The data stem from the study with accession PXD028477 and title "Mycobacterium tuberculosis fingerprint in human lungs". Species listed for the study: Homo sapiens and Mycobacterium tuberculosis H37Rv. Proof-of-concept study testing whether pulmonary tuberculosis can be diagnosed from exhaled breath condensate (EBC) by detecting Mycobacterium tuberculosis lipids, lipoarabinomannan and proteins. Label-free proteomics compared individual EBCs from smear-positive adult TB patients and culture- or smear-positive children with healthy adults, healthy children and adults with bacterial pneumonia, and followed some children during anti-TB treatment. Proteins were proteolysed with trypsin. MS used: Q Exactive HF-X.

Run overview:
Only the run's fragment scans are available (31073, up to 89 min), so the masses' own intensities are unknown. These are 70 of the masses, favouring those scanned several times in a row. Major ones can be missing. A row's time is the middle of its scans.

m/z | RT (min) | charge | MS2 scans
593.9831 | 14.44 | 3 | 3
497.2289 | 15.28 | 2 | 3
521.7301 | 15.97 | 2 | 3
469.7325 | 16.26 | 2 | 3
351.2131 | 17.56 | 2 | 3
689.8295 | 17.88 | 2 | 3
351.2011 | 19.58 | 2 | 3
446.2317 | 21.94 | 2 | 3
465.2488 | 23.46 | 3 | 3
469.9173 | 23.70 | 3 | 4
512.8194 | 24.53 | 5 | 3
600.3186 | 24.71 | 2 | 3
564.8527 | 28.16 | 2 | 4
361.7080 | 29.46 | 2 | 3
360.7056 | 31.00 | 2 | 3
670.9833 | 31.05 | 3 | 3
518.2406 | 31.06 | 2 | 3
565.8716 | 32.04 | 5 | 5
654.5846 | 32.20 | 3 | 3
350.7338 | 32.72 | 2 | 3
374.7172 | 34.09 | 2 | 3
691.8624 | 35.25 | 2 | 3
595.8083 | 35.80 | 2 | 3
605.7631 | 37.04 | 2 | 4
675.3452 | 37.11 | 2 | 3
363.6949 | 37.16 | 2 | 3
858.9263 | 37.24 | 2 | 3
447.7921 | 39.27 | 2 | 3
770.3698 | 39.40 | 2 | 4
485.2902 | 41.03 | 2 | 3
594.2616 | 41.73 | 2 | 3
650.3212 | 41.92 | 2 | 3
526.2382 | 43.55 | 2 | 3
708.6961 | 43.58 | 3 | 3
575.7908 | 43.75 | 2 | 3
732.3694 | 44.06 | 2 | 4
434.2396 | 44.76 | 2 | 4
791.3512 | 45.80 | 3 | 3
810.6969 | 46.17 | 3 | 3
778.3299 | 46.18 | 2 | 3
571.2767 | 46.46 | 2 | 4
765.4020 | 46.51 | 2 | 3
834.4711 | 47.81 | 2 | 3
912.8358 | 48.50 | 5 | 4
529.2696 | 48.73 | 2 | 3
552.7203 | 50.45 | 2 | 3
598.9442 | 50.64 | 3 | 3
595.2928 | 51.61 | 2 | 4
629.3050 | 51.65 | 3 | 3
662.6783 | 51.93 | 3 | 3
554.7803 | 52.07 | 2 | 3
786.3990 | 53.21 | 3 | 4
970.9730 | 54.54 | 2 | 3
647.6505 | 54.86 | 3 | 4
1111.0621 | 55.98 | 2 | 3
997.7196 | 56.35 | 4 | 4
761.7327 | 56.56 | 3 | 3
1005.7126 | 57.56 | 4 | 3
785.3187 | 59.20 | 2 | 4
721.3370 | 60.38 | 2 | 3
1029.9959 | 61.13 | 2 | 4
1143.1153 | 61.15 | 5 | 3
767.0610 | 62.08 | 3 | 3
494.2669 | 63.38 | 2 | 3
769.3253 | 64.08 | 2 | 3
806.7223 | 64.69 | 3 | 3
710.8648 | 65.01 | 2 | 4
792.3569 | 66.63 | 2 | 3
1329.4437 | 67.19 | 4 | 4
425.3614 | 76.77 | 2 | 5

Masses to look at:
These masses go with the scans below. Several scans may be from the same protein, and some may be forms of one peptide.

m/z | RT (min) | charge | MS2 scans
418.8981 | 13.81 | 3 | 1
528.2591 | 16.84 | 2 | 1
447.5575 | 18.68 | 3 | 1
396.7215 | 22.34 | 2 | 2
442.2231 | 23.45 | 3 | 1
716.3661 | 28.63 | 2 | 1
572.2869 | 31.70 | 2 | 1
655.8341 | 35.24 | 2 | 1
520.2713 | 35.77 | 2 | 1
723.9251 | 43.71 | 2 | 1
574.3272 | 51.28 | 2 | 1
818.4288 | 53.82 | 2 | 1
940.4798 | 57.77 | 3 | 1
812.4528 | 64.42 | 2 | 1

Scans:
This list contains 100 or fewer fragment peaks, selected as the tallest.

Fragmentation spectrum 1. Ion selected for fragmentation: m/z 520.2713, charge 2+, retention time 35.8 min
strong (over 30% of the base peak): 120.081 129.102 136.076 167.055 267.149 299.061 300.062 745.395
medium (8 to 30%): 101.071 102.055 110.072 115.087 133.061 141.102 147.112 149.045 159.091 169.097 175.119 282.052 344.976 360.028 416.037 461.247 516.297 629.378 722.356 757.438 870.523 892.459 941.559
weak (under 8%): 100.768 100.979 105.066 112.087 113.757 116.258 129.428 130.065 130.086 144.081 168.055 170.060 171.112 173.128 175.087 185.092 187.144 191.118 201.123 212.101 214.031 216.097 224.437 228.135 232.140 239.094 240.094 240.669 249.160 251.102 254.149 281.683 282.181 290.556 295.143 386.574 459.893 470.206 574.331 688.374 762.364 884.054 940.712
Top candidate: FFGNLTQGR
Match probability: 99%
Source protein: PGL/p-HBAD biosynthesis rhamnosyltransferase (Rv2962c, P9WN09, Mycobacterium tuberculosis)
Ions assigned: 101.071 imm(Q); 112.087 imm(R-NH3); 120.081 imm(F); 175.119 y1+; 232.140 y2+; 267.149 a2+; 295.143 b2+; 461.247 y4+; 574.331 y5+; 688.374 y6+; 745.395 y7+; 892.459 y8+

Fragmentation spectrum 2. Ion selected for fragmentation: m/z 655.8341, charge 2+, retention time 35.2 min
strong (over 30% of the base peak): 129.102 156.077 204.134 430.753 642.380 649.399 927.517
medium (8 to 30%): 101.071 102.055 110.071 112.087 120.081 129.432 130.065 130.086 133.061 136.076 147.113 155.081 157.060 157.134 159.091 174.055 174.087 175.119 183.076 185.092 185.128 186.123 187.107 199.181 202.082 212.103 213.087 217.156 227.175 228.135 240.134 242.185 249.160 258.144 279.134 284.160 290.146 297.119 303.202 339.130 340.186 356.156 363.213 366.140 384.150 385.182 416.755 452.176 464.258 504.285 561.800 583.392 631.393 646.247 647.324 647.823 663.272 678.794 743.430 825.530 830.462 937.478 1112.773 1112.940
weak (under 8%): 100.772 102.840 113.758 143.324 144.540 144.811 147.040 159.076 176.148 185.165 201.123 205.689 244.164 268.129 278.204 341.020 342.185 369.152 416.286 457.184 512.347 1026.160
Top candidate: [Gln->pyro-Glu]-QANSPSTPELVGK
Match probability: 99%
Source protein: Serine/threonine-protein kinase PknB (pknB, P9WI81, Mycobacterium tuberculosis)
Ions assigned: 101.071 imm(Q); 102.055 imm(E); 129.102 y1-H2O+; 130.086 y1-NH3+; 147.113 y1+; 155.081 a2+; 183.076 b2+; 186.123 y2-H2O+; 187.107 y2-NH3+; 204.134 y2+; 297.119 b3+; 303.202 y3+; 340.186 internal PEL; 356.156 a4+; 363.213 y7-H2O++; 366.140 b4-H2O+; 384.150 b4+; 416.286 y4+; 464.258 y9++; 642.380 y6+; 647.324 p-NH3++; 647.823 p-NH3++ 13C; 743.430 y7+; 830.462 y8+; 927.517 y9+

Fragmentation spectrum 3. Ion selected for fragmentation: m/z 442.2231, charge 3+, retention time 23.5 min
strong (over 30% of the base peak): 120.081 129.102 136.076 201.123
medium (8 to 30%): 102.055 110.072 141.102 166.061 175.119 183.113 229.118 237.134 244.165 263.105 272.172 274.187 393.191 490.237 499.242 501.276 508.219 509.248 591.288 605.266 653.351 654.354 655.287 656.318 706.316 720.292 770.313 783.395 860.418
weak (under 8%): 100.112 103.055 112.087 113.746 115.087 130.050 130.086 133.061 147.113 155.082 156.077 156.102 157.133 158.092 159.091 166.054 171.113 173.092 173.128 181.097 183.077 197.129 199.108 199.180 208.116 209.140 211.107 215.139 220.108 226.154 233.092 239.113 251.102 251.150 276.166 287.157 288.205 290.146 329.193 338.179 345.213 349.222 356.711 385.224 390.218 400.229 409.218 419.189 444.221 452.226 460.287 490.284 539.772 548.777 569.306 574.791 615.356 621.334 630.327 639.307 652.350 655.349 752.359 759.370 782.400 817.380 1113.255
Top candidate: DIVHTEGPMTPK
Match probability: 99%
Source protein: Serine/threonine-protein kinase PknB (pknB, P9WI81, Mycobacterium tuberculosis)
Ions assigned: 102.055 imm(E); 110.072 imm(H); 129.102 y1-H2O+; 130.086 y1-NH3+; 147.113 y1+; 201.123 a2+; 211.107 b2-H2O+; 226.154 y2-H2O+; 229.118 b2+; 244.165 y2+; 287.157 y5++; 345.213 y3+; 490.237 y9-H2O++; 499.242 y9++; 539.772 y10-H2O++; 548.777 y10++; 630.327 y6+; 752.359 b7+; 759.370 y7+; 860.418 y8+

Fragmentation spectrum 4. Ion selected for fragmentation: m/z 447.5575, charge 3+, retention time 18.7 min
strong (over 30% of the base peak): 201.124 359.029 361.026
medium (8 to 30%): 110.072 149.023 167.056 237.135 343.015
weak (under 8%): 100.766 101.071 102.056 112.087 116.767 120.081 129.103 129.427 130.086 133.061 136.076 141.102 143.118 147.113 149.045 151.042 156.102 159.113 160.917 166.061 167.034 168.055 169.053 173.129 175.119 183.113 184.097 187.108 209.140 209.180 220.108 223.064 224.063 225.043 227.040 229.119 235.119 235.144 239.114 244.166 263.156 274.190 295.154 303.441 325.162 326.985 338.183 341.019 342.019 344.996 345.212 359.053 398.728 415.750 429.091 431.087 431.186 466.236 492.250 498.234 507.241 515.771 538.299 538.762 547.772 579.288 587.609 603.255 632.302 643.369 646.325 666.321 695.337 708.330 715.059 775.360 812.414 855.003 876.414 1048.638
Relative to scan 3, this peptide measures about 16.00 Da heavier. Shared peaks include scan 3's b2+, y1+, y2+ and y3+. Moved by the same mass, divided by the ion's charge: scan 3's y5++ to 295.154, y6+ to 646.325, y7+ to 775.360, y8+ to 876.414, y9++ to 507.241.
Top candidate: DIVHTEGPM[Oxidation]TPK
Match probability: 99%
Source protein: Serine/threonine-protein kinase PknB (pknB, P9WI81, Mycobacterium tuberculosis)
Ions assigned: 102.056 imm(E); 110.072 imm(H); 129.103 y1-H2O+; 130.086 y1-NH3+; 147.113 y1+; 201.124 a2+; 229.119 b2+; 244.166 y2+; 263.156 y5-CH4SO++; 295.154 y5++; 338.183 internal VHT; 345.212 y3+; 492.250 y4+; 498.234 y9-H2O++; 507.241 y9++; 547.772 y10-H2O++; 646.325 y6+; 695.337 b6+; 775.360 y7+; 812.414 y8-CH4SO+; 876.414 y8+

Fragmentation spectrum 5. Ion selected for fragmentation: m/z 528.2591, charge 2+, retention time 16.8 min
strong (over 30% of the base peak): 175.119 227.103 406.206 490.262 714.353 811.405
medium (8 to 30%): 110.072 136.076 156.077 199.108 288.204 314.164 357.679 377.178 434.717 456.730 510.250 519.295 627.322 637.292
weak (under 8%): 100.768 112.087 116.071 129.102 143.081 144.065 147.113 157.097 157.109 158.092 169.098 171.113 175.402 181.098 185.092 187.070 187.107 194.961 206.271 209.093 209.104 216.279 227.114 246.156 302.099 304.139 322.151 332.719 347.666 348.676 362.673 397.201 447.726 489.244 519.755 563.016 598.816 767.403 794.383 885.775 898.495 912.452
Top candidate: [Acetyl]-TTPSHLSDR
Match probability: 99%
Source protein: Serine/threonine-protein kinase PknB (pknB, P9WI81, Mycobacterium tuberculosis)
Ions assigned: 110.072 imm(H); 112.087 imm(R-NH3); 116.071 a1+; 144.065 b1+; 157.097 internal PS-CO; 157.109 y1-H2O+; 158.092 y1-NH3+; 171.113 internal TP-CO; 175.119 y1+; 181.098 internal TP-H2O; 185.092 internal PS; 199.108 internal TP; 227.103 b2-H2O+; 304.139 internal PSH-H2O; 314.164 y5++; 322.151 internal PSH; 348.676 y6-H2O++; 357.679 y6++; 377.178 y3+; 397.201 y7-H2O++; 406.206 y7++; 447.726 y8-H2O++; 456.730 y8++; 490.262 y4+; 627.322 y5+; 637.292 internal PSHLSD; 714.353 y6+; 794.383 y7-NH3+; 811.405 y7+; 912.452 y8+

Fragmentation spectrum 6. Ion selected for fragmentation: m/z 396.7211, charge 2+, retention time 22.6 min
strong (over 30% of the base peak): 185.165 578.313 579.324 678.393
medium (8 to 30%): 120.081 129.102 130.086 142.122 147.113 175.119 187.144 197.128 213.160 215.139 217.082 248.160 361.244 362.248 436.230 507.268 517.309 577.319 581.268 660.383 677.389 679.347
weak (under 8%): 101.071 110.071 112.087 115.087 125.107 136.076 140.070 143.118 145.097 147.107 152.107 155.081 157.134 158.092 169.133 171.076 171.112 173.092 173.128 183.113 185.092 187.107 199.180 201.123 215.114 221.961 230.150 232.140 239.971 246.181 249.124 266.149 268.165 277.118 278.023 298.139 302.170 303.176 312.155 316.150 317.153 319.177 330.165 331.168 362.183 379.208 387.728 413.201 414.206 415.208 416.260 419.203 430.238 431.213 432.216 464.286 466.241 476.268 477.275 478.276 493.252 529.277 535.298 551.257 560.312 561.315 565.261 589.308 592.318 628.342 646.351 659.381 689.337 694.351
Top candidate: LTAAGFGR
Match probability: 99%
Source protein: Serine/threonine-protein kinase PknB (pknB, P9WI81, Mycobacterium tuberculosis)
Ions assigned: 112.087 imm(R-NH3); 120.081 imm(F); 158.092 y1-NH3+; 175.119 y1+; 187.144 a2+; 197.128 b2-H2O+; 215.114 y2-NH3+; 215.139 b2+; 232.140 y2+; 268.165 b3-H2O+; 362.183 y3-NH3+; 379.208 y3+; 419.203 y4-NH3+; 436.230 y4+; 507.268 y5+; 679.347 y7+

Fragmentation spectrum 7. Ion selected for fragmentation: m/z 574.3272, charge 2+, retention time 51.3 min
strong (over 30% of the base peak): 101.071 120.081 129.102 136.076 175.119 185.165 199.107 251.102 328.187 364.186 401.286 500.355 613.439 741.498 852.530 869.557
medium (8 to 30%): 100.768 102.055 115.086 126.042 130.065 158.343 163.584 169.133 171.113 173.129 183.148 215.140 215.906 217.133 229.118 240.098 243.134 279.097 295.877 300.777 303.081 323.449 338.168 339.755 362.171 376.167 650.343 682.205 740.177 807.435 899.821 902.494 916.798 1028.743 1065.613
Top candidate: DYQQLVLIR
Match probability: 99%
Source protein: Pantothenate synthetase (panC, P9WIL5, Mycobacterium tuberculosis)
Ions assigned: 101.071 imm(Q); 136.076 imm(Y); 175.119 y1+; 251.102 a2+; 279.097 b2+; 401.286 y3+; 500.355 y4+; 613.439 y5+; 741.498 y6+; 852.530 y7-NH3+; 869.557 y7+

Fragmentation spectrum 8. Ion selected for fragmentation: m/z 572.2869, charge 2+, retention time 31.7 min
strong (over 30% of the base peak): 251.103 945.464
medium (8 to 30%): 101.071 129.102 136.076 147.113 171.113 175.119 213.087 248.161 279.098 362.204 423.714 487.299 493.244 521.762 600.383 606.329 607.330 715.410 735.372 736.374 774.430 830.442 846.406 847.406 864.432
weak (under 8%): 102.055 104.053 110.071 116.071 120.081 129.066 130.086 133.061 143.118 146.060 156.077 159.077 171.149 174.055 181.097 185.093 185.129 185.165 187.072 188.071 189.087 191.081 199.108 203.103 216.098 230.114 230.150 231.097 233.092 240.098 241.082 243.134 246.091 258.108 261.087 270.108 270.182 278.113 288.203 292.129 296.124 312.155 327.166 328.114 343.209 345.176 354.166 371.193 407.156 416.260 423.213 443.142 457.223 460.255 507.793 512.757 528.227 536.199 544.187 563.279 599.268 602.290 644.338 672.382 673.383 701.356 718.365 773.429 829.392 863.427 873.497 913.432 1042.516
Top candidate: TPDDDLAQLR
Match probability: 99%
Source protein: Pantothenate synthetase (panC, P9WIL5, Mycobacterium tuberculosis)
Ions assigned: 101.071 imm(Q); 171.113 a2+; 175.119 y1+; 181.097 b2-H2O+; 199.108 b2+; 288.203 y2+; 296.124 b3-H2O+; 328.114 internal PDD; 416.260 y3+; 443.142 internal PDDD; 487.299 y4+; 512.757 y9-H2O++; 521.762 y9++; 544.187 b5+; 563.279 p-H2O++; 600.383 y5+; 715.410 y6+; 830.442 y7+; 945.464 y8+; 1042.516 y9+
Probable second peptide in the scan: DYQELMNTK (2+), giving 147.113 y1+; 248.161 y2+; 279.098 b2+; 362.204 y3+; 407.156 b3+; 493.244 y4+; 536.199 b4+; 606.329 y5+; 735.372 y6+; 863.427 y7+

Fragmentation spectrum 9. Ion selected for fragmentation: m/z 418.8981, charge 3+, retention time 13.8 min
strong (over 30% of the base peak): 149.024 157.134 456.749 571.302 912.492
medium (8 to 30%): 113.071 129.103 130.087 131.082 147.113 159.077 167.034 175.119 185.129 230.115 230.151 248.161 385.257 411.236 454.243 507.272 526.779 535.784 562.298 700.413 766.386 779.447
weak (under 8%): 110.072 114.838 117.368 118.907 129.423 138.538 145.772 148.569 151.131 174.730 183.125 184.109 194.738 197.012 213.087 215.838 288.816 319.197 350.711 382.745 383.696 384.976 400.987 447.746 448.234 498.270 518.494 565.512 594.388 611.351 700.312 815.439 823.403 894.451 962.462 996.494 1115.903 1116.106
Top candidate: LAGTPDRPQATK
Match probability: 99%
Source protein: Probable lipoprotein LppU (lppU, I6XFA6, Mycobacterium tuberculosis)
Ions assigned: 129.103 y1-H2O+; 130.087 y1-NH3+; 131.082 internal GT-CO; 147.113 y1+; 157.134 a2+; 159.077 internal GT; 185.129 b2+; 213.087 internal PD; 230.115 internal AGT; 230.151 y2-H2O+; 248.161 y2+; 319.197 y3+; 350.711 y6++; 447.746 y8-H2O++; 448.234 y8-NH3++; 456.749 y8++; 498.270 y9-H2O++; 507.272 y9++; 526.779 y10-H2O++; 535.784 y10++; 562.298 y11-H2O++; 571.302 y11++; 700.413 y6+; 815.439 y7+; 912.492 y8+

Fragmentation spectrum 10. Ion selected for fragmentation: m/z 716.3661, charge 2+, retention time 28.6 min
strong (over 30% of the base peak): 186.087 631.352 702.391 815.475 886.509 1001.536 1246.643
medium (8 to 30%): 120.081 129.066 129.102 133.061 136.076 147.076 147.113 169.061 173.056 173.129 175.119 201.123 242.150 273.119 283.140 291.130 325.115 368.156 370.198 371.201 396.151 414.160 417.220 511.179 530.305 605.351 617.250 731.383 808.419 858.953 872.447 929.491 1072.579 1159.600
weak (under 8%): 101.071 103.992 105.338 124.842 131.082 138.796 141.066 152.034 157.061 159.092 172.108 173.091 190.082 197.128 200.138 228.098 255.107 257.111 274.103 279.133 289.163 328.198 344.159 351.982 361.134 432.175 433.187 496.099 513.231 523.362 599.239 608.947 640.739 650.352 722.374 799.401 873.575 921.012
Top candidate: GQSSADAIATLQNR
Match probability: 99%
Source protein: Serine/threonine-protein kinase PknB (pknB, P9WI81, Mycobacterium tuberculosis)
Ions assigned: 101.071 imm(Q); 169.061 b2-NH3+; 173.091 internal AT; 175.119 y1+; 186.087 b2+; 242.150 internal LQ; 255.107 b3-H2O+; 273.119 b3+; 274.103 internal SAD; 289.163 y2+; 361.134 internal SSAD; 414.160 b5-NH3+; 417.220 y3+; 530.305 y4+; 599.239 b7-H2O+; 617.250 b7+; 631.352 y5+; 702.391 y6+; 815.475 y7+; 886.509 y8+; 1001.536 y9+; 1072.579 y10+; 1159.600 y11+; 1246.643 y12+

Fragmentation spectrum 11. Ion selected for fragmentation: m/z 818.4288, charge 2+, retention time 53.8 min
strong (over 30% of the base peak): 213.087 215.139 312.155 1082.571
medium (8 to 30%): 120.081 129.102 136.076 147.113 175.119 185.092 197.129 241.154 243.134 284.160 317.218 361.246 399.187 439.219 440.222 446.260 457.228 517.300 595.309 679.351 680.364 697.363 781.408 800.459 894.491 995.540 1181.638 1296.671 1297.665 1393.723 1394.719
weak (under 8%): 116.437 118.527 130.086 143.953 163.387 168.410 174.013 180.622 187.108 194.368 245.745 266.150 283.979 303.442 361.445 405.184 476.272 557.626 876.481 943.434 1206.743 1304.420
Top candidate: EIPDVSTLTYAEAVK
Match probability: 99%
Source protein: Serine/threonine-protein kinase PknB (pknB, P9WI81, Mycobacterium tuberculosis)
Ions assigned: 129.102 y1-H2O+; 130.086 y1-NH3+; 136.076 imm(Y); 147.113 y1+; 185.092 internal PD-CO; 187.108 internal VS; 213.087 internal PD; 215.139 a2+; 243.134 b2+; 312.155 internal PDV; 317.218 y3+; 399.187 internal PDVS; 446.260 y4+; 517.300 y5+; 680.364 y6+; 697.363 y13++; 781.408 y7+; 876.481 y8-H2O+; 894.491 y8+; 995.540 y9+; 1082.571 y10+; 1181.638 y11+; 1296.671 y12+; 1297.665 y12+ 13C; 1393.723 y13+; 1394.719 y13+ 13C

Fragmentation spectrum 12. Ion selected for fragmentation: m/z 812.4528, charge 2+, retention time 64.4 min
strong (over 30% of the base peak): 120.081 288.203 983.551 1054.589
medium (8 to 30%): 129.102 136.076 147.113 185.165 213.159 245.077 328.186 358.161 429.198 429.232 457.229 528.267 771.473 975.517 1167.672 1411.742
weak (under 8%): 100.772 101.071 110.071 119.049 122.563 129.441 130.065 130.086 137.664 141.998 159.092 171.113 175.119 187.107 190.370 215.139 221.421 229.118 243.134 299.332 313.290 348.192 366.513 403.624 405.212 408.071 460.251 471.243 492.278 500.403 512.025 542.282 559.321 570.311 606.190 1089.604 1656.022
Top candidate: VLDEIAPDLVVGDLR
Match probability: 99%
Source protein: PGL/p-HBAD biosynthesis rhamnosyltransferase (Rv2962c, P9WN09, Mycobacterium tuberculosis)
Ions assigned: 175.119 y1+; 185.165 a2+; 213.159 b2+; 215.139 internal EI-CO; 229.118 internal LD; 243.134 internal EI; 245.077 internal DE; 288.203 y2+; 328.186 b3+; 358.161 internal LDE; 429.198 internal DEIA; 429.232 a4+; 457.229 b4+; 460.251 y4+; 471.243 internal LDEI; 492.278 y9++; 559.321 y5+; 570.311 b5+; 771.473 y7+; 983.551 y9+; 1054.589 y10+; 1167.672 y11+; 1411.742 y13+

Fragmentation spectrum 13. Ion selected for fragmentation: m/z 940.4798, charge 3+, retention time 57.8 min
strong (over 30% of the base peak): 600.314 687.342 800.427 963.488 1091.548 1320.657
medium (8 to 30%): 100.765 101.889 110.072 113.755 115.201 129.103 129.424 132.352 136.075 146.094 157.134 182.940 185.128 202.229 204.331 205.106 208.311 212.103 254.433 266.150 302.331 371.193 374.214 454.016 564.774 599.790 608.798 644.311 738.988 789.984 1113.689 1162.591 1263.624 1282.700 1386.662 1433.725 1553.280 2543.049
Top candidate: AIADSGNSVTQTAAVIGTAQYLSPEQAR
Match probability: 90%
Source protein: Serine/threonine-protein kinase PknB (pknB, P9WI81, Mycobacterium tuberculosis)
Ions assigned: 136.075 imm(Y); 157.134 a2+; 185.128 b2+; 371.193 b4+; 374.214 y3+; 600.314 y5+; 687.342 y6+; 800.427 y7+; 963.488 y8+; 1091.548 y9+; 1162.591 y10+; 1263.624 y11+; 1320.657 y12+; 1433.725 y13+

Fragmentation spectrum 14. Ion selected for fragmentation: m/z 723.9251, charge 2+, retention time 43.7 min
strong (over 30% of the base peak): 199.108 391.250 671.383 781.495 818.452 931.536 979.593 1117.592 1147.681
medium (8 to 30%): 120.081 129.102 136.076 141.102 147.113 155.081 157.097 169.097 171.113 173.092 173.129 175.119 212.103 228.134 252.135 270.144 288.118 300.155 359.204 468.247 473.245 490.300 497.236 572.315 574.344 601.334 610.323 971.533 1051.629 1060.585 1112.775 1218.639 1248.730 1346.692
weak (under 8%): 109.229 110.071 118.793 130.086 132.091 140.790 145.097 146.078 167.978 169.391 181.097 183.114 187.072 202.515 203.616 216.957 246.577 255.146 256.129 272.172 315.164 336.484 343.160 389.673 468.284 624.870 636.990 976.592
Top candidate: TPTPAPTPPSVILR
Match probability: 85%
Source protein: ESX-2 secretion system protein EccE2 (eccE2, P9WJE7, Mycobacterium tuberculosis)
Ions assigned: 171.113 a2+; 175.119 y1+; 181.097 b2-H2O+; 199.108 b2+; 252.135 internal TPA-H2O; 270.144 internal TPA; 300.155 b3+; 391.250 y7++; 468.247 b5+; 490.300 y9++; 574.344 y11++; 624.870 y12++; 781.495 y7+; 979.593 y9+; 1147.681 y11+; 1248.730 y12+

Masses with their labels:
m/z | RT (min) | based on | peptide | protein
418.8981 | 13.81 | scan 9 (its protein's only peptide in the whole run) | LAGTPDRPQATK | lppU (rests on one peptide)
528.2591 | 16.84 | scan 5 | [Acetyl]-TTPSHLSDR | pknB
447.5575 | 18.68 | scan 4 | DIVHTEGPM[Oxidation]TPK | pknB
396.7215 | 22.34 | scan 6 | LTAAGFGR | pknB
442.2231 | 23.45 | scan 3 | DIVHTEGPMTPK | pknB
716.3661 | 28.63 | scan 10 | GQSSADAIATLQNR | pknB
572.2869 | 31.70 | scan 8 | TPDDDLAQLR | panC
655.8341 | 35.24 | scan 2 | [Gln->pyro-Glu]-QANSPSTPELVGK | pknB
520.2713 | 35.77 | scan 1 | FFGNLTQGR | Rv2962c
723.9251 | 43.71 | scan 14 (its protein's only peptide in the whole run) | TPTPAPTPPSVILR | eccE2 (rests on one peptide)
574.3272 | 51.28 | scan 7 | DYQQLVLIR | panC
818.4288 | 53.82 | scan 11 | EIPDVSTLTYAEAVK | pknB
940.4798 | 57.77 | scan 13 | AIADSGNSVTQTAAVIGTAQYLSPEQAR | pknB
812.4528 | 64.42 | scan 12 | VLDEIAPDLVVGDLR | Rv2962c

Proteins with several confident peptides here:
- Scans 1 and 12: 2 peptides of PGL/p-HBAD biosynthesis rhamnosyltransferase (Rv2962c, P9WN09, Mycobacterium tuberculosis). These scans cover residues 104-112 and 129-143 of its 449 residues.
- Scans 2, 3, 4, 5, 6, 10, 11 and 13: 7 peptides of Serine/threonine-protein kinase PknB (pknB, P9WI81, Mycobacterium tuberculosis). These scans cover residues 2-10, 102-113, 162-189, 367-380, 428-442, 444-451 and 454-466 of its 626 residues.
- Scans 7 and 8: 2 peptides of Pantothenate synthetase (panC, P9WIL5, Mycobacterium tuberculosis). These scans cover residues 85-94 and 161-169 of its 309 residues.